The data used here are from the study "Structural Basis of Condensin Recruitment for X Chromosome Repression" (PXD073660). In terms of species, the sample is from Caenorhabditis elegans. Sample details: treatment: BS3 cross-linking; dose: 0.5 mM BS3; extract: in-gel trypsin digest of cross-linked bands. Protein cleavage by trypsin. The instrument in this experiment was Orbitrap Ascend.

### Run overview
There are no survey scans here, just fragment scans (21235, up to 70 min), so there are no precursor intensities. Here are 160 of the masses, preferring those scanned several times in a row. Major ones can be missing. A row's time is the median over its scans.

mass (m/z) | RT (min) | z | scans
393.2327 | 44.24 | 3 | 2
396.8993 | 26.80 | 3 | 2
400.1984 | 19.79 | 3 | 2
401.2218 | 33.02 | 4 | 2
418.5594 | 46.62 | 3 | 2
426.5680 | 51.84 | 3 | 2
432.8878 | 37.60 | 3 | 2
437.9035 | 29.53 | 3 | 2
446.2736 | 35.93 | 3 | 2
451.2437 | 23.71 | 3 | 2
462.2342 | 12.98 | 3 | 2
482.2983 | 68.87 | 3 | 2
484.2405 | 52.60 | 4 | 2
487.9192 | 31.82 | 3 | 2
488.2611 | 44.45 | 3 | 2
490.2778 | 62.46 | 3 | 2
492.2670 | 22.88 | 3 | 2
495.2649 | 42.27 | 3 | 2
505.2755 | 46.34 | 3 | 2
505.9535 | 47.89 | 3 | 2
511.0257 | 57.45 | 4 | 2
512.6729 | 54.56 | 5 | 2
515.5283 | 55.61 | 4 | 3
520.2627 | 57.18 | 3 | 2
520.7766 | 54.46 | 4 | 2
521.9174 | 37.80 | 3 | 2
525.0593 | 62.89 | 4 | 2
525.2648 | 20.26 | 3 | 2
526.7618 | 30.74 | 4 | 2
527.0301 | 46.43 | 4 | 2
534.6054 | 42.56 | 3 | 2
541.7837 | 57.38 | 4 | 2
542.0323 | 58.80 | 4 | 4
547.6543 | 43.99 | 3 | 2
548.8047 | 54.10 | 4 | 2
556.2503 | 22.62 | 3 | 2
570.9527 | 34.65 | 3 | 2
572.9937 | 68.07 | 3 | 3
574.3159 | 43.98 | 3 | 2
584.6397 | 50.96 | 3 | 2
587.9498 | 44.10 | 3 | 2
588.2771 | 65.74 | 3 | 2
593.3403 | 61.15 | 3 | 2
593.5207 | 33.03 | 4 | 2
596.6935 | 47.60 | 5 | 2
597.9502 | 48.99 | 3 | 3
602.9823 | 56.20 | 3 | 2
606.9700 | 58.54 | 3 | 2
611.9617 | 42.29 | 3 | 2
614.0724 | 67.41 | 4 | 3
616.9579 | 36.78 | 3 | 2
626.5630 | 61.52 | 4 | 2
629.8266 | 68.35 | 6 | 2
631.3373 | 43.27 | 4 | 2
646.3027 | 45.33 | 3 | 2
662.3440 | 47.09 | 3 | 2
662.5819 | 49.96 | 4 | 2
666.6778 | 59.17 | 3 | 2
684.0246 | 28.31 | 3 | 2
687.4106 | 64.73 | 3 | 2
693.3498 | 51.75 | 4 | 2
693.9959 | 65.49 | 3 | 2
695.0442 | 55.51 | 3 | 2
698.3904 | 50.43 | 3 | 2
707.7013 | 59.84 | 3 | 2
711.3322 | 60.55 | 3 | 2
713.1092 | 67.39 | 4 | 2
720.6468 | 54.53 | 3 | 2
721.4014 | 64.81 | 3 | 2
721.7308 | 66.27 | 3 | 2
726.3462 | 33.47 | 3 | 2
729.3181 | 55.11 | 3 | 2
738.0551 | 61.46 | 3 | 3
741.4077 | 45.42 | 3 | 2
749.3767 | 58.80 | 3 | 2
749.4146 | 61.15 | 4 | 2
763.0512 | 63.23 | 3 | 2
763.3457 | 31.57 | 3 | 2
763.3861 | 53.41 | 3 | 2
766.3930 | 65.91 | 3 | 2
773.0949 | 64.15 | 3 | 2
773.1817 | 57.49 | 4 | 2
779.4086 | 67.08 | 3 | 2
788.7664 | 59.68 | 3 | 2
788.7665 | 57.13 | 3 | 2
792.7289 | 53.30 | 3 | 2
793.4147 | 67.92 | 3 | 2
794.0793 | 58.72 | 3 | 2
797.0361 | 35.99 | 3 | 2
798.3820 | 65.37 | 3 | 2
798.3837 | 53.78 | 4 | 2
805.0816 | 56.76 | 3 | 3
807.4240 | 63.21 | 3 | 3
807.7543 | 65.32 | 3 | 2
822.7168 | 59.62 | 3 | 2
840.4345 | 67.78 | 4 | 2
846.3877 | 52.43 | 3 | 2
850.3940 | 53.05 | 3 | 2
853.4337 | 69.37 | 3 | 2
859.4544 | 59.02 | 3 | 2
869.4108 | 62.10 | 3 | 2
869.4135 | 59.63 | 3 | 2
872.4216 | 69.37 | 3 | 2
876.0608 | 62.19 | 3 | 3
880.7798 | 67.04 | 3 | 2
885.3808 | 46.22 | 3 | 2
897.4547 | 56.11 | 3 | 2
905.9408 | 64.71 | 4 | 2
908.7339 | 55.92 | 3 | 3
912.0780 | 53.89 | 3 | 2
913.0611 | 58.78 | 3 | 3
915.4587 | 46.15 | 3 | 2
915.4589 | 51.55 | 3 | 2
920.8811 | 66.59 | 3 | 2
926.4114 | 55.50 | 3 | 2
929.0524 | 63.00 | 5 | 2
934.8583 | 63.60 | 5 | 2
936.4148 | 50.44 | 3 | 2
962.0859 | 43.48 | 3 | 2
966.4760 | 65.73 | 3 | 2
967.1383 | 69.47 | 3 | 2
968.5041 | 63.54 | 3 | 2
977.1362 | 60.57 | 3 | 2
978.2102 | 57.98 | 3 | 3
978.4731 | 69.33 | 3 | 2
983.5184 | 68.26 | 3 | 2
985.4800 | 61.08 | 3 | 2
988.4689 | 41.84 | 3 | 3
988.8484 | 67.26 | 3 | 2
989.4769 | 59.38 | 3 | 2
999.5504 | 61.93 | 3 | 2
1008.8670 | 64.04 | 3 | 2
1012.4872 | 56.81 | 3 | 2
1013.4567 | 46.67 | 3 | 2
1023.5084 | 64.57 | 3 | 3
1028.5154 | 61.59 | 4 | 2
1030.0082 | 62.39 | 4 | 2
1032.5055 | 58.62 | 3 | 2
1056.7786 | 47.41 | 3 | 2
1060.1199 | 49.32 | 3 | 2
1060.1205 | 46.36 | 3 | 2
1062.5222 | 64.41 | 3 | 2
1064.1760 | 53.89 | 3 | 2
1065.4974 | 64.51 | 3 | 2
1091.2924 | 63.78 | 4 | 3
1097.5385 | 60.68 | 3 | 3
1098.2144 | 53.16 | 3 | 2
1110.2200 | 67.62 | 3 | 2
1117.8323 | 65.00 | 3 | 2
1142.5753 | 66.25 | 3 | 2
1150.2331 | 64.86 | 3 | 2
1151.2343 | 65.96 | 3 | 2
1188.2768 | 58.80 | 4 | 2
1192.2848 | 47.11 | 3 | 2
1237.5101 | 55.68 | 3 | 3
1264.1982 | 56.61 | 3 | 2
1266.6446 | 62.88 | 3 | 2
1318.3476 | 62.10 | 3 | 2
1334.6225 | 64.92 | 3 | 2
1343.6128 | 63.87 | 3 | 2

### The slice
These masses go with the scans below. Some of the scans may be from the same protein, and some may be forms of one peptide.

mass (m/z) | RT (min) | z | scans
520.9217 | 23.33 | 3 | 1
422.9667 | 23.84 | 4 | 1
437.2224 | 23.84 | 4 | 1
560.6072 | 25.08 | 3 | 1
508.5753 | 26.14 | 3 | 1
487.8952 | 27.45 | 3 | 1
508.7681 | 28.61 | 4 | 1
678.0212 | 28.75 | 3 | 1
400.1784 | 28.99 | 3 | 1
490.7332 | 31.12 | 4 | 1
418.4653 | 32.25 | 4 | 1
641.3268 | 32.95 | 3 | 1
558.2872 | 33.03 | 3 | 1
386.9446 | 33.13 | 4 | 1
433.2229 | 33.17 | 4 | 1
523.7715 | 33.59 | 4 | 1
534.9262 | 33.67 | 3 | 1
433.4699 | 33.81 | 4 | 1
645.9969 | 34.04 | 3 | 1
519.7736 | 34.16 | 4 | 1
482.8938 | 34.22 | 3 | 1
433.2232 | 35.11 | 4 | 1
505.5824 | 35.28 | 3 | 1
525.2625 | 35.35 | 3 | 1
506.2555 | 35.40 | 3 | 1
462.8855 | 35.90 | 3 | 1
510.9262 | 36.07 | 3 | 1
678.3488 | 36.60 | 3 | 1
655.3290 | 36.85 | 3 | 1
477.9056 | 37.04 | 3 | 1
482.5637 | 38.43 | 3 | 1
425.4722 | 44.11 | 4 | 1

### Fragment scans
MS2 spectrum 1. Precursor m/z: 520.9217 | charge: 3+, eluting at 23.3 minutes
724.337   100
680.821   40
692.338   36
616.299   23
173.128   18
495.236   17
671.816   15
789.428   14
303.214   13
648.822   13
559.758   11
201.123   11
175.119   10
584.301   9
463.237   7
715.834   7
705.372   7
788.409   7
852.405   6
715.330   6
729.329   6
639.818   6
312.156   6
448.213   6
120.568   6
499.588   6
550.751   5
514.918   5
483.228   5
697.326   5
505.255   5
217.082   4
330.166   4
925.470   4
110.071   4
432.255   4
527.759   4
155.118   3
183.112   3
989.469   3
Peaks accounted for: 175.119 y1 | 303.214 y2 | 432.255 y3 | 705.372 y5 | 852.405 y6 | 989.469 y7 | 495.236 y7++ | 559.758 y8++ | 616.299 y9++ | 680.821 y10++ | 724.337 y11++ | 483.228 y11+++ | 201.123 b2 | 330.166 b3 | 788.409 y6-CH4SO | 925.470 y7-CH4SO | 463.237 y7-CH4SO++ | 527.759 y8-CH4SO++ | 550.751 y8-H2O++ | 584.301 y9-CH4SO++ | 648.822 y10-CH4SO++ | 671.816 y10-H2O++ | 692.338 y11-CH4SO++ | 715.330 y11-H2O++ | 183.112 b2-H2O | 312.156 b3-H2O | 173.128 a2 | 499.588 parent-CH4SO+++ | 514.918 parent-H2O+++ | 217.082 SE internal | 110.071 imm(H) | 715.834 y11-H2O++ M+1
Call: LSELEHM[Oxidation]C[Carbamidomethyl]LEKR
Conf.: firm, 99%
Also possible: -
From: Chromosome condensation protein dpy-27 (dpy-27, P48996)

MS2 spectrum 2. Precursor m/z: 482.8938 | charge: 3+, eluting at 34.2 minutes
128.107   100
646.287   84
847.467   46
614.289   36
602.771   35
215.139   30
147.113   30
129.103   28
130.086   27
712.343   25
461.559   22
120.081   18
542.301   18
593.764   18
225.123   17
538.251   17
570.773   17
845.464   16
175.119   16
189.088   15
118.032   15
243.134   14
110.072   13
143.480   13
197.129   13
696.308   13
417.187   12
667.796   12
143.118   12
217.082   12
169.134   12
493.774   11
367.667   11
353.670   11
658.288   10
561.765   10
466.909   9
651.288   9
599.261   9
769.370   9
Peaks accounted for: 147.113 y1 | 696.308 y5 | 417.187 y6++ | 538.251 y8++ | 602.771 y9++ | 646.287 y10++ | 243.134 b2 | 129.103 y1-H2O | 130.086 y1-NH3 | 769.370 y6-CH4SO | 570.773 y9-CH4SO++ | 593.764 y9-H2O++ | 614.289 y10-CH4SO++ | 225.123 b2-H2O | 128.107 a1 | 215.139 a2 | 461.559 parent-CH4SO+++ | 189.088 SE-CO internal | 217.082 SE internal | 110.072 imm(H)
Call: [Acetyl]-LSELEHM[Oxidation]C[Carbamidomethyl]LEK
Conf.: fair, 80%
Also possible: -
From: Chromosome condensation protein dpy-27 (dpy-27, P48996), if the peptide is right

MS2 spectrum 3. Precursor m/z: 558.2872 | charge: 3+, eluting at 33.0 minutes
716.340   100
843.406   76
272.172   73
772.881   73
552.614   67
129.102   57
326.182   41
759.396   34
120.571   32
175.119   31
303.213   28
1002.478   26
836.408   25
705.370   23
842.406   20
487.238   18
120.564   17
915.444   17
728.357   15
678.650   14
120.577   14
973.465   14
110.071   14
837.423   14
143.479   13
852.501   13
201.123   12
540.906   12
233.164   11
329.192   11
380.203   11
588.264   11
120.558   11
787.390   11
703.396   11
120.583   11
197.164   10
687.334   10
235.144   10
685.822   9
Compared with scan 1, the neutral mass is about 112.10 Da heavier. The peaks in common include that scan's y1, y2 and y5.
Peaks accounted for: 175.119 y1 | 303.213 y2 | 705.370 y5 | 836.408 y6 | 973.465 y7 | 487.238 y7++ | 716.340 y11++ | 772.881 y12++ | 685.822 b11++ | 552.614 parent-NH3+++ | 110.071 imm(H)
Call: KLSELEHMC[Carbamidomethyl]LEKR
Conf.: firm, 99%
Also possible: -
From: Chromosome condensation protein dpy-27 (dpy-27, P48996)

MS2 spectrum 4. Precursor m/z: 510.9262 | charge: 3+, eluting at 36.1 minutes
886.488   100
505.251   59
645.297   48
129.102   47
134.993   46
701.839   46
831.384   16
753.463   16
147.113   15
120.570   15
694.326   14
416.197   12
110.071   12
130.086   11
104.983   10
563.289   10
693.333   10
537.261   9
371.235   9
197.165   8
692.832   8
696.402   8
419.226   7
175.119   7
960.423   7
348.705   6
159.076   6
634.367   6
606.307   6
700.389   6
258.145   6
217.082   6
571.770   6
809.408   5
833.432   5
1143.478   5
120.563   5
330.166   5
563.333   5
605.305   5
Compared with scan 3, the neutral mass is about 142.08 Da lighter. Shifted by that mass, divided by the ion's charge: that scan's y5 to 563.289 (y4 here), y6 to 694.326 (y5 here), y7 to 831.384 (y6 here), y7++ to 416.197 (y6++ here), y11++ to 645.297 (y10++ here).
Peaks accounted for: 147.113 y1 | 563.289 y4 | 694.326 y5 | 831.384 y6 | 416.197 y6++ | 960.423 y7 | 537.261 y8++ | 645.297 y10++ | 701.839 y11++ | 700.389 b6 | 419.226 b7++ | 571.770 b9++ | 692.832 b11++ | 129.102 y1-H2O | 130.086 y1-NH3 | 258.145 y2-H2O | 693.333 y11-NH3++ | 505.251 parent-NH3+++ | 217.082 SE internal | 330.166 LSE internal | 110.071 imm(H)
Call: KLSELEHMC[Propionamide]LEK
Conf.: good, 90%
Also possible: -
From: Chromosome condensation protein dpy-27 (dpy-27, P48996)

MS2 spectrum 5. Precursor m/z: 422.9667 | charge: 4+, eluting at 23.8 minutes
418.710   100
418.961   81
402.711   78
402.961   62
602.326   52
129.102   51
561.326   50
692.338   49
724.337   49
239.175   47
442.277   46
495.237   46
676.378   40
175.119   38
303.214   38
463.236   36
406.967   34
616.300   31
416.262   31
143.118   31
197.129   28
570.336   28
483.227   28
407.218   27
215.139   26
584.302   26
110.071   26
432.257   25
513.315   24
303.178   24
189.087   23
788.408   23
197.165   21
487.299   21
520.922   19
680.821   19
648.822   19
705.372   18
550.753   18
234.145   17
Relative to scan 3, this peptide measures about 16.00 Da heavier. The peaks in common include scan 3's y1, y2 and y5. Moved by the same mass, divided by the ion's charge: that scan's y7++ to 495.237, y11++ to 724.337.
Peaks accounted for: 175.119 y1 | 303.214 y2 | 432.257 y3 | 705.372 y5 | 495.237 y7++ | 616.300 y9++ | 680.821 y10++ | 724.337 y11++ | 483.227 y11+++ | 520.922 y12+++ | 788.408 y6-CH4SO | 463.236 y7-CH4SO++ | 550.753 y8-H2O++ | 584.302 y9-CH4SO++ | 648.822 y10-CH4SO++ | 692.338 y11-CH4SO++ | 406.967 parent-CH4SO++++ | 418.710 parent-NH3++++ | 110.071 imm(H) | 407.218 parent-CH4SO++++ M+1 | 418.961 parent-NH3++++ M+1
Call: KLSELEHM[Oxidation]C[Carbamidomethyl]LEKR
Conf.: firm, 98%
Also possible: -
From: Chromosome condensation protein dpy-27 (dpy-27, P48996)

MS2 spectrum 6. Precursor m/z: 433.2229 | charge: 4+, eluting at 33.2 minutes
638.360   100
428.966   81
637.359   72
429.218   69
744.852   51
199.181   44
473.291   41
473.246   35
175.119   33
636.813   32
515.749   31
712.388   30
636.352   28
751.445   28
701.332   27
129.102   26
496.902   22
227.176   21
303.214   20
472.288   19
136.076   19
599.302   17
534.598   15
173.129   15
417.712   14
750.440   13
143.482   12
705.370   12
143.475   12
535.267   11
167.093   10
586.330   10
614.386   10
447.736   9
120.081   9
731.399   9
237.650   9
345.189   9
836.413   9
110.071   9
Relative to scan 3, this peptide measures about 57.02 Da heavier. Recurring here: scan 3's y1, y2, y5 and y6. Moved by the same mass, divided by the ion's charge: that scan's y7++ to 515.749, y11++ to 744.852.
Peaks accounted for: 175.119 y1 | 303.214 y2 | 705.370 y5 | 836.413 y6 | 515.749 y7++ | 636.813 y9++ | 701.332 y10++ | 744.852 y11++ | 496.902 y11+++ | 534.598 y12+++ | 447.736 b7++ | 428.966 parent-NH3++++ | 110.071 imm(H) | 429.218 parent-NH3++++ M+1
Call: KLSELEH[Carbamidomethyl]MC[Carbamidomethyl]LEKR
Conf.: fair, 70%
Also possible: -
From: Chromosome condensation protein dpy-27 (dpy-27, P48996), if the peptide is right

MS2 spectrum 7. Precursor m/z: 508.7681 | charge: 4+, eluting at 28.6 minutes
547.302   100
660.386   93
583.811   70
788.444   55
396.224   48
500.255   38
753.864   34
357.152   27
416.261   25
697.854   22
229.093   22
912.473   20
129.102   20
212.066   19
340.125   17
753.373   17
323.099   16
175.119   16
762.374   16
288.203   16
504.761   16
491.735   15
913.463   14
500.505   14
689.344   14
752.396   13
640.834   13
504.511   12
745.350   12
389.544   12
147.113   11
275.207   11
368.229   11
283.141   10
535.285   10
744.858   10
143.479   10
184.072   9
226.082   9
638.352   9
Peaks accounted for: 147.113 y1 | 275.207 y2 | 535.285 y9++ | 583.811 y10++ | 389.544 y10+++ | 640.834 y11++ | 697.854 y12++ | 753.373 y13++ | 638.352 b6 | 752.396 b7 | 129.102 y1-H2O | 689.344 y12-NH3++ | 744.858 y13-NH3++ | 283.141 b3-H2O | 396.224 b4-H2O | 504.511 parent-NH3++++ | 340.125 E[Dehydrated]NN internal | 504.761 parent-NH3++++ M+1
Call: QTAIIE[Dehydrated]NNPSHLEQAEKK
Conf.: speculative, 20%
Also possible: QT[Dehydrated]AIIENNPSHLEQAEKK, speculative, 15%
From: Chromosome condensation protein dpy-27 (dpy-27, P48996), if the peptide is right

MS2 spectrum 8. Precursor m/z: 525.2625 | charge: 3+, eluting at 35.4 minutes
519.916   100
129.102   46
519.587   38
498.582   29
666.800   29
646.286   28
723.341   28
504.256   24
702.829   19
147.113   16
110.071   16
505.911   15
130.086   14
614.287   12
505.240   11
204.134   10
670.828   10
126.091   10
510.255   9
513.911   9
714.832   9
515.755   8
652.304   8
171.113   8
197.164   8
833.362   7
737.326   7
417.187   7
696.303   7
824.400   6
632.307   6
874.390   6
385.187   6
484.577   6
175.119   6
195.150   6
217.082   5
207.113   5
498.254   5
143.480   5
Peaks accounted for: 147.113 y1 | 737.326 y5 | 874.390 y6 | 666.800 y10++ | 723.341 y11++ | 129.102 y1-H2O | 130.086 y1-NH3 | 714.832 y11-NH3++ | 519.587 parent-NH3+++ | 110.071 imm(H)
Call: KLSELEHMC[Carbamidomethyl]LE[Carbamidomethyl]K
Conf.: speculative, 25%
Also possible: KLSELEHM[Carbamidomethyl]C[Carbamidomethyl]LEK, speculative, 10%; KLSELEH[Carbamidomethyl]MC[Carbamidomethyl]LEK, speculative, 5%
From: Chromosome condensation protein dpy-27 (dpy-27, P48996), if the peptide is right

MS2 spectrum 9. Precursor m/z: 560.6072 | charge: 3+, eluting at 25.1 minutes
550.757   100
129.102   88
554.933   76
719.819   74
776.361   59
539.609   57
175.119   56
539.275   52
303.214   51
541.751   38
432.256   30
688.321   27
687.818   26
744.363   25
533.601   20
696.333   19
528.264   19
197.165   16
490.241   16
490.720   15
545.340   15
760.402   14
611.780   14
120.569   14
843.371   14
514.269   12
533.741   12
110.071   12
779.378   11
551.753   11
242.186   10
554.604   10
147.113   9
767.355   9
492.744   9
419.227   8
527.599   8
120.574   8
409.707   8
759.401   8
Relative to scan 5, this peptide measures about 9.04 Da lighter. The peaks in common include scan 5's y1, y2 and y3. Moved by the same mass, divided by the ion's charge: that scan's y5 to 696.333, y7++ to 490.720, y9++ to 611.780, y11++ to 719.819.
Peaks accounted for: 175.119 y1 | 303.214 y2 | 432.256 y3 | 545.340 y4 | 696.333 y5 | 843.371 y6 | 490.720 y7++ | 611.780 y9++ | 719.819 y11++ | 776.361 y12++ | 242.186 b2 | 419.227 b7++ | 492.744 b8++ | 687.818 y11-CH4SO++ | 744.363 y12-CH4SO++ | 767.355 y12-H2O++ | 539.275 parent-CH4SO+++ | 554.604 parent-H2O+++ | 554.933 parent-NH3+++ | 110.071 imm(H) | 539.609 parent-CH4SO+++ M+1 | 688.321 y11-CH4SO++ M+1
Call: KLSELEHM[Oxidation]C[Trioxidation]LEKR
Conf.: good, 90%
Also possible: -
From: Chromosome condensation protein dpy-27 (dpy-27, P48996)

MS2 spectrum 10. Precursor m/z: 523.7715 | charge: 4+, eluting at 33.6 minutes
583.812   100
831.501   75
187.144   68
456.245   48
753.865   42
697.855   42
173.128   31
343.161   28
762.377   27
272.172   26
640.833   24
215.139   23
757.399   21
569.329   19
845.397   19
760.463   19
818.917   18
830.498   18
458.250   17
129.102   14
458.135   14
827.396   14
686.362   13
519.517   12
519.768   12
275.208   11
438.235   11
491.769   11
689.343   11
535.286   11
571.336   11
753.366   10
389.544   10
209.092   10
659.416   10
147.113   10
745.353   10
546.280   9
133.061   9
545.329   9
Peaks accounted for: 147.113 y1 | 275.208 y2 | 491.769 y8++ | 535.286 y9++ | 583.812 y10++ | 389.544 y10+++ | 640.833 y11++ | 697.855 y12++ | 762.377 y13++ | 818.917 y14++ | 546.280 y14+++ | 343.161 b3 | 456.245 b4 | 569.329 b5 | 129.102 y1-H2O | 689.343 y12-NH3++ | 753.366 y13-H2O++ | 753.865 y13-NH3++ | 438.235 b4-H2O | 519.517 parent-NH3++++ | 519.768 parent-NH3++++ M+1
Call: [Acetyl]-QTAIIENNPSHLEQAEKK
Conf.: good, 85%
Also possible: -
From: Chromosome condensation protein dpy-27 (dpy-27, P48996)

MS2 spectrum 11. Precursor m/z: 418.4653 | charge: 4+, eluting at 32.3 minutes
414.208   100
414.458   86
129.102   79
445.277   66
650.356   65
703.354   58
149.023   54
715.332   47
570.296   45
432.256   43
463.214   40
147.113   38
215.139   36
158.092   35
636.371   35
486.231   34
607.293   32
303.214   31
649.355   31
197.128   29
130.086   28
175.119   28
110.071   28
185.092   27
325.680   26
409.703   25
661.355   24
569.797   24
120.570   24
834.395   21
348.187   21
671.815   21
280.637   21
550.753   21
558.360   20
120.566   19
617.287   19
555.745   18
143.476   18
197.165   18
Peaks accounted for: 175.119 y1 | 303.214 y2 | 834.395 y6 | 486.231 y7++ | 550.753 y8++ | 607.293 y9++ | 671.815 y10++ | 715.332 y11++ | 158.092 y1-NH3 | 414.208 parent-NH3++++ | 110.071 imm(H) | 414.458 parent-NH3++++ M+1
Call: KLSELEHM[Oxidation]C[Carbamidomethyl]LE[Dehydrated]KR
Conf.: tentative, 40%
Also possible: KLSELE[Dehydrated]HM[Oxidation]C[Carbamidomethyl]LEKR, speculative, 15%
From: Chromosome condensation protein dpy-27 (dpy-27, P48996), if the peptide is right

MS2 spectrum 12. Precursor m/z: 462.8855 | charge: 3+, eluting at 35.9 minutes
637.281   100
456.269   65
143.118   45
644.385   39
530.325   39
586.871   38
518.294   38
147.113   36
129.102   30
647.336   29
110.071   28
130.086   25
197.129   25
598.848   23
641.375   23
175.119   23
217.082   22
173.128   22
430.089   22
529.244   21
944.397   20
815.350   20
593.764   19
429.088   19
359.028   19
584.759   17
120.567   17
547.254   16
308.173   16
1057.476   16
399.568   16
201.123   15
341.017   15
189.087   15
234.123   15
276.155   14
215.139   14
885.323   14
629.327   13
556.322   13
Peaks accounted for: 147.113 y1 | 276.155 y2 | 944.397 y7 | 1057.476 y8 | 529.244 y8++ | 593.764 y9++ | 637.281 y10++ | 201.123 b2 | 129.102 y1-H2O | 130.086 y1-NH3 | 815.350 y6-H2O | 584.759 y9-H2O++ | 173.128 a2 | 110.071 imm(H)
Call: LSELE[Dehydrated]HM[Oxidation]C[Carbamidomethyl]LEK
Conf.: tentative, 45%
Also possible: LSELEHM[Oxidation]C[Carbamidomethyl]LE[Dehydrated]K, speculative, 25%
From: Chromosome condensation protein dpy-27 (dpy-27, P48996), if the peptide is right

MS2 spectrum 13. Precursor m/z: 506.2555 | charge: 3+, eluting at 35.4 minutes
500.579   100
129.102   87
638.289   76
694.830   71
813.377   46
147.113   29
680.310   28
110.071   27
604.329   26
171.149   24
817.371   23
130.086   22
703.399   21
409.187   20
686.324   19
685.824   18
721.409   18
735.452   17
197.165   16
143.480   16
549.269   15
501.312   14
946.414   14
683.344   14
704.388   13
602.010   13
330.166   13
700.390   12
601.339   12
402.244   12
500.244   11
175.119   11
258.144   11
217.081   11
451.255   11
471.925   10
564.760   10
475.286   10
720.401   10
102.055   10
Relative to scan 4, this peptide measures about 14.01 Da lighter. Recurring here: that scan's b6 and y1. Shifted by that mass, divided by the ion's charge: that scan's b9++ to 564.760, b11++ to 685.824, y4 to 549.269, y5 to 680.310, y6 to 817.371.
Peaks accounted for: 147.113 y1 | 549.269 y4 | 680.310 y5 | 817.371 y6 | 409.187 y6++ | 946.414 y7 | 638.289 y10++ | 694.830 y11++ | 700.390 b6 | 564.760 b9++ | 685.824 b11++ | 129.102 y1-H2O | 130.086 y1-NH3 | 258.144 y2-H2O | 686.324 y11-NH3++ | 500.244 parent-H2O+++ | 500.579 parent-NH3+++ | 217.081 SE internal | 330.166 LSE internal | 102.055 imm(E) | 110.071 imm(H)
Call: KLSELEHMC[Carbamidomethyl]LEK
Conf.: firm, 99%
Also possible: -
From: Chromosome condensation protein dpy-27 (dpy-27, P48996)

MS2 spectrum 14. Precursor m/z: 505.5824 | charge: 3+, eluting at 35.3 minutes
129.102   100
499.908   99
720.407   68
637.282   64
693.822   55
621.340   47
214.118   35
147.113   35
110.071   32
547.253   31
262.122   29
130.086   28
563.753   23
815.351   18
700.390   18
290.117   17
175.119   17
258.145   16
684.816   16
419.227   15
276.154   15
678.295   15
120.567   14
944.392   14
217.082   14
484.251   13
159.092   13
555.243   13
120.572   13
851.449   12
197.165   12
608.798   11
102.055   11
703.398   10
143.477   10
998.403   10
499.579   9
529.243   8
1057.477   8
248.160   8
Compared with scan 13, the neutral mass is about 2.02 Da lighter. The peaks in common include scan 13's b6 and y1. Moved by the same mass, divided by the ion's charge: scan 13's b11++ to 684.816, y5 to 678.295, y6 to 815.351, y7 to 944.392, y10++ to 637.282.
Peaks accounted for: 147.113 y1 | 258.145 y2 | 678.295 y5 | 815.351 y6 | 944.392 y7 | 1057.477 y8 | 529.243 y8++ | 637.282 y10++ | 693.822 y11++ | 700.390 b6 | 419.227 b7++ | 684.816 b11++ | 129.102 y1-H2O | 130.086 y1-NH3 | 120.572 y2-H2O++ | 563.753 b9-H2O++ | 484.251 parent-CH4SO+++ | 499.579 parent-H2O+++ | 499.908 parent-NH3+++ | 217.082 SE internal | 102.055 imm(E) | 110.071 imm(H)
Call: KLSELEHM[Oxidation]C[Carbamidomethyl]LE[Dehydrated]K
Conf.: fair, 70%
Also possible: -
From: Chromosome condensation protein dpy-27 (dpy-27, P48996), if the peptide is right

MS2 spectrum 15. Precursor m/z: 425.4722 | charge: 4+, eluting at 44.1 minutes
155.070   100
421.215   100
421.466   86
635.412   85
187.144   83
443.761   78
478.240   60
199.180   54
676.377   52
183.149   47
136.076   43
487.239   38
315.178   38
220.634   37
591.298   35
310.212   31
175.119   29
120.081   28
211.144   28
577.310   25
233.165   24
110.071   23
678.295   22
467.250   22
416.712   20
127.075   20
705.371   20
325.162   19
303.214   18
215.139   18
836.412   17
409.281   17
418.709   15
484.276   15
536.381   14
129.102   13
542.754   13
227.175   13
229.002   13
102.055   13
Peaks accounted for: 175.119 y1 | 303.214 y2 | 705.371 y5 | 836.412 y6 | 418.709 y6++ | 487.239 y7++ | 325.162 y7+++ | 484.276 b4 | 542.754 y8-H2O++ | 467.250 b4-NH3 | 421.215 parent-NH3++++ | 102.055 imm(E) | 110.071 imm(H) | 421.466 parent-NH3++++ M+1
Call: [Delta:H(2)C(2)]-KLSELEHMC[Carbamidomethyl]LEKR
Conf.: tentative, 45%
Also possible: -
From: Chromosome condensation protein dpy-27 (dpy-27, P48996), if the peptide is right

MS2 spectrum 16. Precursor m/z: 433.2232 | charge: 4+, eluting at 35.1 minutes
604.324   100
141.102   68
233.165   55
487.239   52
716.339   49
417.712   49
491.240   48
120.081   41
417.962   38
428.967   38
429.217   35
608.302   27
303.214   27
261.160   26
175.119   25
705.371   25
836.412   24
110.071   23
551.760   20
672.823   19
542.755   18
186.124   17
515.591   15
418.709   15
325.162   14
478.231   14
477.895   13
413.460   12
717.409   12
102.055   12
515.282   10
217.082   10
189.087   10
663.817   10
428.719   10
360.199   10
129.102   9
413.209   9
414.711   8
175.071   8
Against scan 3, this peptide measures about 57.02 Da heavier. Shared peaks include scan 3's y1, y2, y5, y6, y7++ and y11++.
Peaks accounted for: 175.119 y1 | 303.214 y2 | 705.371 y5 | 836.412 y6 | 418.709 y6++ | 487.239 y7++ | 325.162 y7+++ | 551.760 y8++ | 608.302 y9++ | 672.823 y10++ | 716.339 y11++ | 477.895 y11+++ | 515.591 y12+++ | 515.282 b4 | 478.231 y7-H2O++ | 542.755 y8-H2O++ | 663.817 y10-H2O++ | 141.102 b2-H2O++ | 428.719 parent-H2O++++ | 428.967 parent-NH3++++ | 189.087 SE-CO internal | 217.082 SE internal | 102.055 imm(E) | 110.071 imm(H) | 429.217 parent-NH3++++ M+1
Call: K[Carbamidomethyl]LSELEHMC[Carbamidomethyl]LEKR
Conf.: fair, 75%
Also possible: [Carbamidomethyl]-KLSELEHMC[Carbamidomethyl]LEKR, speculative, 10%
From: Chromosome condensation protein dpy-27 (dpy-27, P48996)

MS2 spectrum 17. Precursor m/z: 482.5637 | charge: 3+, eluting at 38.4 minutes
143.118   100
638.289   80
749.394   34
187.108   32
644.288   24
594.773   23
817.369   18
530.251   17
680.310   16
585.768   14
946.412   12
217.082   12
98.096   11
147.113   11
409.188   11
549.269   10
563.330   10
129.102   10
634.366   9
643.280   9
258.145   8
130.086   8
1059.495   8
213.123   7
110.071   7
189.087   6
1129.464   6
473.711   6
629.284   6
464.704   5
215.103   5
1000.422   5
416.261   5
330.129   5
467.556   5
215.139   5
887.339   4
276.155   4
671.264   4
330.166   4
Against scan 13, the neutral mass is about 71.08 Da lighter. Recurring here: that scan's y1, y4, y5, y6, y6++, y7 and y10++.
Peaks accounted for: 147.113 y1 | 276.155 y2 | 549.269 y4 | 680.310 y5 | 817.369 y6 | 409.188 y6++ | 946.412 y7 | 473.711 y7++ | 1059.495 y8 | 530.251 y8++ | 594.773 y9++ | 638.289 y10++ | 258.145 b2 | 585.768 b9++ | 129.102 y1-H2O | 130.086 y1-NH3 | 464.704 y7-H2O++ | 629.284 y10-H2O++ | 143.118 a1 | 189.087 SE-CO internal | 217.082 SE internal | 330.166 SEL internal | 110.071 imm(H)
Call: [Carbamidomethyl]-LSELEHMC[Carbamidomethyl]LEK
Conf.: fair, 80%
Also possible: -
From: Chromosome condensation protein dpy-27 (dpy-27, P48996), if the peptide is right

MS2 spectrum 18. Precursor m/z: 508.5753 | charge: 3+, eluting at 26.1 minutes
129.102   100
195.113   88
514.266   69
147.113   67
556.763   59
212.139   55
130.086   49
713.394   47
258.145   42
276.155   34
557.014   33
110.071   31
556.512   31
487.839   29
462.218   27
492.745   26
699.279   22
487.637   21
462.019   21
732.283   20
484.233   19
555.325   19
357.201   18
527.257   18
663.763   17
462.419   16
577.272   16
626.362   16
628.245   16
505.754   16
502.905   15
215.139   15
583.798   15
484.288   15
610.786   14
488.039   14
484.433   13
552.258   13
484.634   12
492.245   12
Peaks accounted for: 147.113 y1 | 276.155 y2 | 492.745 b8++ | 129.102 y1-H2O | 130.086 y1-NH3 | 258.145 y2-H2O | 484.233 b8-NH3++ | 502.905 parent-NH3+++ | 110.071 imm(H)
Call: KLSELEHM[Oxidation]C[Trioxidation]LEK
Conf.: speculative, 30%
Also possible: -
From: Chromosome condensation protein dpy-27 (dpy-27, P48996), if the peptide is right

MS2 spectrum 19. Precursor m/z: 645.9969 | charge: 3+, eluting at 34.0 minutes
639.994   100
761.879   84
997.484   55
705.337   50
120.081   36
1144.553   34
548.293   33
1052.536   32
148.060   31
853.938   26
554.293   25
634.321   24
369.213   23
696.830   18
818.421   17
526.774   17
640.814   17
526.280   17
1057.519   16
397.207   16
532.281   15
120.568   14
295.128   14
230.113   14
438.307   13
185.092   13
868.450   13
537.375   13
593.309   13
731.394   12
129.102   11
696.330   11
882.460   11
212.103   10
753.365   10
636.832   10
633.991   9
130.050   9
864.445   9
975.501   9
Peaks accounted for: 731.394 y6 | 868.450 y7 | 1052.536 y9 | 526.774 y9++ | 640.814 y11++ | 705.337 y12++ | 761.879 y13++ | 818.421 y14++ | 853.938 y15++ | 230.113 b2 | 129.102 y1-H2O | 696.330 y12-H2O++ | 696.830 y12-NH3++ | 212.103 b2-H2O | 397.207 b4-NH3 | 639.994 parent-H2O+++ | 185.092 PS internal
Call: QTAIIENNPSHLEQAE[Methyl]K
Conf.: tentative, 45%
Also possible: QTAIIENNPSHLE[Methyl]QAEK, tentative, 40%
From: Chromosome condensation protein dpy-27 (dpy-27, P48996)

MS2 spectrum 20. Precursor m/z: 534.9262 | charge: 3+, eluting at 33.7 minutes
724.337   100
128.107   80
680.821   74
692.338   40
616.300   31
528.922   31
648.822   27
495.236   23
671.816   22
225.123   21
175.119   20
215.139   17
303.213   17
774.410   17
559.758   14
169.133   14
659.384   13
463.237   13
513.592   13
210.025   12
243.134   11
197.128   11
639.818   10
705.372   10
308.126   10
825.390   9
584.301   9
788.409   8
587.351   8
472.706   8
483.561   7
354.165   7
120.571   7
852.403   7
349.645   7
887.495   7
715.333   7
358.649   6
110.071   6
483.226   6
Relative to scan 1, the neutral mass is about 42.01 Da heavier. Recurring here: scan 1's y5, y6, y7++, y8++, y9++, y10++, y11++ and y11+++. Shifted by that mass: that scan's b2 to 243.134.
Peaks accounted for: 175.119 y1 | 303.213 y2 | 705.372 y5 | 852.403 y6 | 495.236 y7++ | 559.758 y8++ | 616.300 y9++ | 680.821 y10++ | 724.337 y11++ | 483.226 y11+++ | 243.134 b2 | 788.409 y6-CH4SO | 463.237 y7-CH4SO++ | 584.301 y9-CH4SO++ | 648.822 y10-CH4SO++ | 671.816 y10-H2O++ | 692.338 y11-CH4SO++ | 715.333 y11-H2O++ | 225.123 b2-H2O | 354.165 b3-H2O | 128.107 a1 | 215.139 a2 | 513.592 parent-CH4SO+++ | 528.922 parent-H2O+++ | 110.071 imm(H) | 483.561 y11+++ M+1
Call: [Acetyl]-LSELEHM[Oxidation]C[Carbamidomethyl]LEKR
Conf.: good, 85%
Also possible: -
From: Chromosome condensation protein dpy-27 (dpy-27, P48996)

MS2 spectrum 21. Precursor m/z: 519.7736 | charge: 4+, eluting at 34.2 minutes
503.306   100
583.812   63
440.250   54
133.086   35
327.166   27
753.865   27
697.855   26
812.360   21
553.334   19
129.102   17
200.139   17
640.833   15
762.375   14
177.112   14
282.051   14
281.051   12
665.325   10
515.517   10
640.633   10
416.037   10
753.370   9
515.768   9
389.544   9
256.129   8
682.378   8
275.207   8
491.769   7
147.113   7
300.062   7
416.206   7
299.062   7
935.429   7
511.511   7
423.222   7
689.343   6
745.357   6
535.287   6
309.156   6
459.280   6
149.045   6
Against scan 10, the neutral mass is about 15.99 Da lighter. Recurring here: scan 10's y2, y8++, y9++, y10++, y10+++, y11++, y12++ and y13++. Moved by the same mass: that scan's b3 to 327.166, b4 to 440.250, b5 to 553.334.
Peaks accounted for: 147.113 y1 | 275.207 y2 | 491.769 y8++ | 535.287 y9++ | 583.812 y10++ | 389.544 y10+++ | 640.833 y11++ | 697.855 y12++ | 762.375 y13++ | 256.129 b2 | 327.166 b3 | 440.250 b4 | 553.334 b5 | 682.378 b6 | 129.102 y1-H2O | 689.343 y12-NH3++ | 753.370 y13-H2O++ | 753.865 y13-NH3++ | 309.156 b3-H2O | 423.222 b4-NH3 | 515.517 parent-NH3++++ | 515.768 parent-NH3++++ M+1
Call: [Delta:H(2)C(2)]-QTAIIENNPSHLEQAEKK
Conf.: good, 90%
Also possible: -
From: Chromosome condensation protein dpy-27 (dpy-27, P48996)

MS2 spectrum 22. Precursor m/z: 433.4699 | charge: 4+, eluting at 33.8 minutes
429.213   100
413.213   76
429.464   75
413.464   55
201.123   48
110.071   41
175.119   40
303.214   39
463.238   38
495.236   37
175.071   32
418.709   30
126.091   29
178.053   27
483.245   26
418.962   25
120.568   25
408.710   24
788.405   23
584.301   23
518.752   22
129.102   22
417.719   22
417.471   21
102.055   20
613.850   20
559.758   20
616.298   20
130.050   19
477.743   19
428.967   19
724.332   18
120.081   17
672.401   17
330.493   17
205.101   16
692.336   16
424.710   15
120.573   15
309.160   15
Peaks accounted for: 175.119 y1 | 303.214 y2 | 495.236 y7++ | 330.493 y7+++ | 559.758 y8++ | 616.298 y9++ | 724.332 y11++ | 788.405 y6-CH4SO | 463.238 y7-CH4SO++ | 584.301 y9-CH4SO++ | 692.336 y11-CH4SO++ | 483.245 b4-NH3 | 417.471 parent-CH4SO++++ | 428.967 parent-H2O++++ | 429.213 parent-NH3++++ | 102.055 imm(E) | 110.071 imm(H) | 417.719 parent-CH4SO++++ M+1 | 429.464 parent-NH3++++ M+1
Call: [Acetyl]-KLSELEHM[Oxidation]C[Carbamidomethyl]LEKR
Conf.: tentative, 40%
Also possible: K[Acetyl]LSELEHM[Oxidation]C[Carbamidomethyl]LEKR, speculative, 20%; [Acetyl]-KLSELEH[Oxidation]MC[Carbamidomethyl]LEKR, speculative, 10%
From: Chromosome condensation protein dpy-27 (dpy-27, P48996), if the peptide is right

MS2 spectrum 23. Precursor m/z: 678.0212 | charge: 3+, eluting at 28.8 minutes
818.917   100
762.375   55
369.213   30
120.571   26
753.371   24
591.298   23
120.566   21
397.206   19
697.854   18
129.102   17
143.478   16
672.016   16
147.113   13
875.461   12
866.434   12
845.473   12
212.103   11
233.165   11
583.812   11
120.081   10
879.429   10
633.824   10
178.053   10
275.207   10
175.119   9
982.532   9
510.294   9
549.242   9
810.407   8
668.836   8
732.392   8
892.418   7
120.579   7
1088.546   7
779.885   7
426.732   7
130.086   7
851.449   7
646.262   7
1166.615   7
Compared with scan 21, the neutral mass is about 44.02 Da lighter. The peaks in common include that scan's y1, y2, y10++, y12++ and y13++. Moved by the same mass: scan 21's b2 to 212.103.
Peaks accounted for: 147.113 y1 | 275.207 y2 | 732.392 y6 | 845.473 y7 | 982.532 y8 | 1166.615 y10 | 583.812 y10++ | 697.854 y12++ | 762.375 y13++ | 818.917 y14++ | 875.461 y15++ | 212.103 b2 | 866.434 b8 | 879.429 b16++ | 129.102 y1-H2O | 130.086 y1-NH3 | 753.371 y13-H2O++ | 810.407 y14-NH3++ | 672.016 parent-H2O+++
Call: QT[Dehydrated]AIIENNPSHLEQAEKK
Conf.: fair, 70%
Also possible: QTAIIE[Dehydrated]NNPSHLEQAEKK, speculative, 15%
From: Chromosome condensation protein dpy-27 (dpy-27, P48996)

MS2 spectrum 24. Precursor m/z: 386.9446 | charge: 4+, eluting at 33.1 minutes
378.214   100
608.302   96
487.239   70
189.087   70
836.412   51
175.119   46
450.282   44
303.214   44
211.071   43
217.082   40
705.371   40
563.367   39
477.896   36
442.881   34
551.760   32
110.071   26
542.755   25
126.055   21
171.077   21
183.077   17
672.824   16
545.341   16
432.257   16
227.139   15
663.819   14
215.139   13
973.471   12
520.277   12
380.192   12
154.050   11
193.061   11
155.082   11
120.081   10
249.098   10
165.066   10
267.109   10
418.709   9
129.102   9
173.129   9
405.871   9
Relative to scan 1, this peptide measures about 15.99 Da lighter. Shared peaks include scan 1's y1, y2, y3 and y5. Moved by the same mass, divided by the ion's charge: scan 1's y6 to 836.412, y7 to 973.471, y7++ to 487.239, y8++ to 551.760, y9++ to 608.302.
Peaks accounted for: 175.119 y1 | 303.214 y2 | 432.257 y3 | 545.341 y4 | 705.371 y5 | 836.412 y6 | 418.709 y6++ | 973.471 y7 | 487.239 y7++ | 551.760 y8++ | 608.302 y9++ | 405.871 y9+++ | 672.824 y10++ | 477.896 y11+++ | 542.755 y8-H2O++ | 663.819 y10-H2O++ | 173.129 a2 | 189.087 SE-CO internal | 217.082 SE internal | 249.098 EH-H2O internal | 267.109 EH internal | 380.192 LEH internal | 110.071 imm(H)
Call: LSELEHMC[Carbamidomethyl]LEKR
Conf.: firm, 99%
Also possible: -
From: Chromosome condensation protein dpy-27 (dpy-27, P48996)

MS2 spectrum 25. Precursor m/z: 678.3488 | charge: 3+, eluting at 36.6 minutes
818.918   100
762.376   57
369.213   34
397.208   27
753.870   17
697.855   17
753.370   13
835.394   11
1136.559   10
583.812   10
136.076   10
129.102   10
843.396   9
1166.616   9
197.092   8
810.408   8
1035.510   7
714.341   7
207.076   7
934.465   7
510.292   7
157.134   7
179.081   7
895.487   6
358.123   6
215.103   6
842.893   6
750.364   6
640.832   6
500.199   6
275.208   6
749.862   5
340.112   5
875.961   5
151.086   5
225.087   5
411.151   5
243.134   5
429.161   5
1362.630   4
Compared with scan 21, this peptide measures about 43.04 Da lighter. Shared peaks include scan 21's y2, y10++, y11++, y12++ and y13++. Moved by the same mass: scan 21's b4 to 397.208, b5 to 510.292.
Peaks accounted for: 275.208 y2 | 1166.616 y10 | 583.812 y10++ | 640.832 y11++ | 697.855 y12++ | 762.376 y13++ | 818.918 y14++ | 397.208 b4 | 510.292 b5 | 753.370 b7 | 129.102 y1-H2O | 753.870 y13-NH3++ | 810.408 y14-NH3++ | 369.213 a4 | 243.134 IE internal
Call: [Gln->pyro-Glu]-QTAIIENNPSHLEQAEKK
Conf.: good, 90%
Also possible: -
From: Chromosome condensation protein dpy-27 (dpy-27, P48996)

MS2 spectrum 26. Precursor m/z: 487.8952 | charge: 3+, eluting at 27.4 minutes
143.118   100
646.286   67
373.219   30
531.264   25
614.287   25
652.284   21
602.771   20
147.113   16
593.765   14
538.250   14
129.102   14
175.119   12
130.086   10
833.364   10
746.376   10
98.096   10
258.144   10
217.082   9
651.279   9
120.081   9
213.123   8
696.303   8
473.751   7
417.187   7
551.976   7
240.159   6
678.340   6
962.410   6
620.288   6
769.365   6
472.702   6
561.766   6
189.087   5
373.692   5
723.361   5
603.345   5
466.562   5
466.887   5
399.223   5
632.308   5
Peaks accounted for: 147.113 y1 | 696.303 y5 | 833.364 y6 | 417.187 y6++ | 962.410 y7 | 538.250 y8++ | 602.771 y9++ | 646.286 y10++ | 258.144 b2 | 593.765 b9++ | 129.102 y1-H2O | 130.086 y1-NH3 | 531.264 y4-H2O | 632.308 y5-CH4SO | 769.365 y6-CH4SO | 472.702 y7-H2O++ | 614.287 y10-CH4SO++ | 143.118 a1 | 466.562 parent-CH4SO+++ | 189.087 SE-CO internal | 217.082 SE internal
Call: [Carbamidomethyl]-LSELEHM[Oxidation]C[Carbamidomethyl]LEK
Conf.: fair, 80%
Also possible: -
From: Chromosome condensation protein dpy-27 (dpy-27, P48996), if the peptide is right

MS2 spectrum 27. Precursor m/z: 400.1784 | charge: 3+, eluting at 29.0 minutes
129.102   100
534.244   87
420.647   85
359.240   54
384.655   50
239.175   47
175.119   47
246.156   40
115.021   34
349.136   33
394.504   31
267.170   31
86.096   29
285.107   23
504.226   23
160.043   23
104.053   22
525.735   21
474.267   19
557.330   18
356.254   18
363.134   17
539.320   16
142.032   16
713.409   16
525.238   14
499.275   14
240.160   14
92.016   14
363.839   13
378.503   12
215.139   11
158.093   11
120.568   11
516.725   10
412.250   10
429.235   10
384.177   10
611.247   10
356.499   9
Peaks accounted for: 175.119 y1 | 246.156 y2 | 359.240 y3 | 474.267 y4 | 534.244 y9++ | 356.499 y9+++ | 158.093 y1-NH3 | 525.238 y9-H2O++ | 525.735 y9-NH3++ | 394.504 parent-NH3+++ | 86.096 imm(L/I) | 104.053 imm(M)
Call: MGQLEQDIAR plus a calcium ion in place of two protons (+37.947 Da), site not determined
Conf.: good, 90%
Also possible: -
From: Chromosome condensation protein dpy-27 (dpy-27, P48996)

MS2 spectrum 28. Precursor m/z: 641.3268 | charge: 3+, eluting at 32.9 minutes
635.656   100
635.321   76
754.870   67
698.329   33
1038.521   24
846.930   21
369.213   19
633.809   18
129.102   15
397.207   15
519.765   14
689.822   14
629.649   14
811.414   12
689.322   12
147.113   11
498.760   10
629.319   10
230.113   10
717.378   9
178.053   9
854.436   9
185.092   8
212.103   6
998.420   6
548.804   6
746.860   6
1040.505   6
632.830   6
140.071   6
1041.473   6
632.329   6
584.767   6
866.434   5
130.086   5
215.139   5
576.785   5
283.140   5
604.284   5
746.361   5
Peaks accounted for: 147.113 y1 | 717.378 y6 | 854.436 y7 | 1038.521 y9 | 519.765 y9++ | 576.785 y10++ | 633.809 y11++ | 698.329 y12++ | 754.870 y13++ | 811.414 y14++ | 846.930 y15++ | 230.113 b2 | 129.102 y1-H2O | 130.086 y1-NH3 | 689.322 y12-H2O++ | 746.361 y13-NH3++ | 212.103 b2-H2O | 283.140 b3-H2O | 397.207 b4-NH3 | 866.434 b8-H2O | 635.321 parent-H2O+++ | 635.656 parent-NH3+++ | 185.092 PS internal | 689.822 y12-H2O++ M+1 | 746.860 y13-NH3++ M+1
Call: QTAIIENNPSHLEQAEK
Conf.: firm, 99%
Also possible: -
From: Chromosome condensation protein dpy-27 (dpy-27, P48996)

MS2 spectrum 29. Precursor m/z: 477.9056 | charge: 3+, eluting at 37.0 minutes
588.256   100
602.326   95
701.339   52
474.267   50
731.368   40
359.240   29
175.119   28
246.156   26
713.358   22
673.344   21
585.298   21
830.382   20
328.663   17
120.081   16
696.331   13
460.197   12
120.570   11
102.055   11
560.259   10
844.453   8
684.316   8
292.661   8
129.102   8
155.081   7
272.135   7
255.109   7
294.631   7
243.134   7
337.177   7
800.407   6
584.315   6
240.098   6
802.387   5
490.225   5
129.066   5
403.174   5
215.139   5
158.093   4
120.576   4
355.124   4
Against scan 27, the neutral mass is about 233.18 Da heavier. Shared peaks include scan 27's y1, y2, y3 and y4.
Peaks accounted for: 175.119 y1 | 246.156 y2 | 359.240 y3 | 474.267 y4 | 602.326 y5 | 731.368 y6 | 844.453 y7 | 272.135 b2 | 403.174 b3 | 460.197 b4 | 588.256 b5 | 294.631 b5++ | 701.339 b6 | 830.382 b7 | 158.093 y1-NH3 | 584.315 y5-H2O | 585.298 y5-NH3 | 292.661 y5-H2O++ | 713.358 y6-H2O | 255.109 b2-NH3 | 684.316 b6-NH3 | 560.259 a5 | 673.344 a6 | 802.387 a7 | 215.139 LE-CO internal | 243.134 LE internal | 102.055 imm(E)
Call: DRMGQLEQDIAR
Conf.: firm, 99%
Also possible: -
From: Chromosome condensation protein dpy-27 (dpy-27, P48996)

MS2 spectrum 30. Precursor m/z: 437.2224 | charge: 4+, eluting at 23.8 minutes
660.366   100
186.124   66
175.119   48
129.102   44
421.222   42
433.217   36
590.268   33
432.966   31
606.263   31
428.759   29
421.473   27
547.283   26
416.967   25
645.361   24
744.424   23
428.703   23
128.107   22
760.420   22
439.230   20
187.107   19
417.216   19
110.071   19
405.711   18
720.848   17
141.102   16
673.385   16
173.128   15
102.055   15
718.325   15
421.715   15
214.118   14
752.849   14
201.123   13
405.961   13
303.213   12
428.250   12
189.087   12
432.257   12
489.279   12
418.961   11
Peaks accounted for: 175.119 y1 | 303.213 y2 | 432.257 y3 | 752.849 y11++ | 720.848 y11-CH4SO++ | 439.230 b7-NH3++ | 421.222 parent-CH4SO++++ | 432.966 parent-NH3++++ | 102.055 imm(E) | 110.071 imm(H) | 421.473 parent-CH4SO++++ M+1 | 433.217 parent-NH3++++ M+1
Call: KLSELEH[Carbamidomethyl]M[Oxidation]C[Carbamidomethyl]LEKR
Conf.: speculative, 20%
Also possible: KLSELE[Carbamidomethyl]HM[Oxidation]C[Carbamidomethyl]LEKR, speculative, 5%; KLSE[Carbamidomethyl]LEHM[Oxidation]C[Carbamidomethyl]LEKR, speculative, 5%; KLSELEHM[Oxidation]C[Carbamidomethyl]LE[Carbamidomethyl]KR, speculative, 5%
From: Chromosome condensation protein dpy-27 (dpy-27, P48996), if the peptide is right

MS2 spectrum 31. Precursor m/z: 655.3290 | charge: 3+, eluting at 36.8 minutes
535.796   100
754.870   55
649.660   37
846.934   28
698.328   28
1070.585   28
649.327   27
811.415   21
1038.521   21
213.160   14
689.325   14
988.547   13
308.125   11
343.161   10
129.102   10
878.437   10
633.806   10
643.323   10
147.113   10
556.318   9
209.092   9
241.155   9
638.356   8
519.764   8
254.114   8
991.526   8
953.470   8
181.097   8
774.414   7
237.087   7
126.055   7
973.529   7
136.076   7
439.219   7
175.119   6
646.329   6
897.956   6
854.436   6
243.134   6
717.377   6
Against scan 28, this peptide measures about 42.01 Da heavier. The peaks in common include that scan's y7, y9, y9++, y11++, y12++, y13++, y14++ and y15++.
Peaks accounted for: 147.113 y1 | 717.377 y6 | 854.436 y7 | 1038.521 y9 | 519.764 y9++ | 633.806 y11++ | 698.328 y12++ | 754.870 y13++ | 811.415 y14++ | 846.934 y15++ | 343.161 b3 | 129.102 y1-H2O | 689.325 y12-H2O++ | 254.114 b2-H2O | 439.219 b4-NH3 | 649.327 parent-H2O+++ | 649.660 parent-NH3+++ | 243.134 IE internal
Call: [Acetyl]-QTAIIENNPSHLEQAEK
Conf.: fair, 70%
Also possible: -
From: Chromosome condensation protein dpy-27 (dpy-27, P48996), if the peptide is right

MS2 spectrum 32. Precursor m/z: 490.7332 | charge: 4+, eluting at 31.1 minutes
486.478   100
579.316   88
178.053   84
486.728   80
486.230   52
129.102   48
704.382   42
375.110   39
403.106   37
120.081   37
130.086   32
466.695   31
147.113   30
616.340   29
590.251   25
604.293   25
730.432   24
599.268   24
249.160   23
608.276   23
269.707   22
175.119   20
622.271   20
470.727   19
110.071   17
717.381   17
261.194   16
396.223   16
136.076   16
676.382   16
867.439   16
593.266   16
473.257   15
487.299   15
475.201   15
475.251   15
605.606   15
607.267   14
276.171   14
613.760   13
Peaks accounted for: 147.113 y1 | 475.251 y4 | 604.293 y5 | 717.381 y6 | 622.271 b11++ | 129.102 y1-H2O | 130.086 y1-NH3 | 396.223 b4-H2O | 613.760 b11-NH3++ | 486.230 parent-H2O++++ | 486.478 parent-NH3++++ | 110.071 imm(H) | 486.728 parent-NH3++++ M+1
Call: QTAIIENNPSHLEQAEK plus a calcium ion in place of two protons (+37.947 Da), site not determined
Conf.: tentative, 40%
Also possible: -
From: Chromosome condensation protein dpy-27 (dpy-27, P48996), if the peptide is right

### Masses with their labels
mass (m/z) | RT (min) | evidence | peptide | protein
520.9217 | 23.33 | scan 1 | LSELEHM[Oxidation]C[Carbamidomethyl]LEKR | dpy-27
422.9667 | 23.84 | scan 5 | KLSELEHM[Oxidation]C[Carbamidomethyl]LEKR | dpy-27
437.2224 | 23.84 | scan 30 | KLSELEH[Carbamidomethyl]M[Oxidation]C[Carbamidomethyl]LEKR (only a guess) | dpy-27, if the peptide is right
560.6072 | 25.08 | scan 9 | KLSELEHM[Oxidation]C[Trioxidation]LEKR | dpy-27
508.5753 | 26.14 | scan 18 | KLSELEHM[Oxidation]C[Trioxidation]LEK (only a guess) | dpy-27, if the peptide is right
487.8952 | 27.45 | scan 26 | [Carbamidomethyl]-LSELEHM[Oxidation]C[Carbamidomethyl]LEK (uncertain) | dpy-27, if the peptide is right
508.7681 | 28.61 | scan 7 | QTAIIE[Dehydrated]NNPSHLEQAEKK (only a guess) | dpy-27, if the peptide is right
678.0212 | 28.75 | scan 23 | QT[Dehydrated]AIIENNPSHLEQAEKK (site uncertain) | dpy-27
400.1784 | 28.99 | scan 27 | MGQLEQDIAR, carrying a calcium ion in place of two protons (+37.947 Da) at an undetermined site | dpy-27
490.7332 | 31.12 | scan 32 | QTAIIENNPSHLEQAEK + a calcium ion in place of two protons (+37.947 Da) (site open) (only a guess) | dpy-27, if the peptide is right
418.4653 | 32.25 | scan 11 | KLSELEHM[Oxidation]C[Carbamidomethyl]LE[Dehydrated]KR (only a guess) | dpy-27, if the peptide is right
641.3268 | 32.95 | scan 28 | QTAIIENNPSHLEQAEK | dpy-27
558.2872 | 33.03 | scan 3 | KLSELEHMC[Carbamidomethyl]LEKR | dpy-27
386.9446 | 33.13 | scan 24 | LSELEHMC[Carbamidomethyl]LEKR | dpy-27
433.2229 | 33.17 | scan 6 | KLSELEH[Carbamidomethyl]MC[Carbamidomethyl]LEKR (uncertain) | dpy-27, if the peptide is right
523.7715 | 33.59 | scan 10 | [Acetyl]-QTAIIENNPSHLEQAEKK | dpy-27
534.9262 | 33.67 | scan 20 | [Acetyl]-LSELEHM[Oxidation]C[Carbamidomethyl]LEKR | dpy-27
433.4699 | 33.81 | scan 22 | [Acetyl]-KLSELEHM[Oxidation]C[Carbamidomethyl]LEKR (only a guess) | dpy-27, if the peptide is right
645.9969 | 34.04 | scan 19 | QTAIIENNPSHLEQAE[Methyl]K (site uncertain) | dpy-27
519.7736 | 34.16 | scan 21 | [Delta:H(2)C(2)]-QTAIIENNPSHLEQAEKK | dpy-27
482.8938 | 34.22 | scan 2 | [Acetyl]-LSELEHM[Oxidation]C[Carbamidomethyl]LEK (uncertain) | dpy-27, if the peptide is right
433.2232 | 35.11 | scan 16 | K[Carbamidomethyl]LSELEHMC[Carbamidomethyl]LEKR (site uncertain) | dpy-27
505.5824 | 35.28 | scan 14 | KLSELEHM[Oxidation]C[Carbamidomethyl]LE[Dehydrated]K (uncertain) | dpy-27, if the peptide is right
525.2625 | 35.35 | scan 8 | KLSELEHMC[Carbamidomethyl]LE[Carbamidomethyl]K (only a guess) | dpy-27, if the peptide is right
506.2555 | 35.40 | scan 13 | KLSELEHMC[Carbamidomethyl]LEK | dpy-27
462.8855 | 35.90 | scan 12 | LSELE[Dehydrated]HM[Oxidation]C[Carbamidomethyl]LEK (only a guess) | dpy-27, if the peptide is right
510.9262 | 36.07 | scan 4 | KLSELEHMC[Propionamide]LEK | dpy-27
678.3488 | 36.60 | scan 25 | [Gln->pyro-Glu]-QTAIIENNPSHLEQAEKK | dpy-27
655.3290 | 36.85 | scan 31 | [Acetyl]-QTAIIENNPSHLEQAEK (uncertain) | dpy-27, if the peptide is right
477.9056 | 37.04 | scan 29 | DRMGQLEQDIAR | dpy-27
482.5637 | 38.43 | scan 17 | [Carbamidomethyl]-LSELEHMC[Carbamidomethyl]LEK (uncertain) | dpy-27, if the peptide is right
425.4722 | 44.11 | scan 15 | [Delta:H(2)C(2)]-KLSELEHMC[Carbamidomethyl]LEKR (only a guess) | dpy-27, if the peptide is right

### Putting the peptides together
- Scans 1, 3, 4, 5, 9, 10, 13, 16, 19, 20, 21, 23, 24, 25, 27, 28 and 29: 7 peptides of Chromosome condensation protein dpy-27 (dpy-27, P48996). These scans cover residues 923-964 of its 1469 residues. Scans 2, 6, 7, 8, 11, 12, 14, 15, 17, 18, 22, 26, 30, 31 and 32 may belong here too.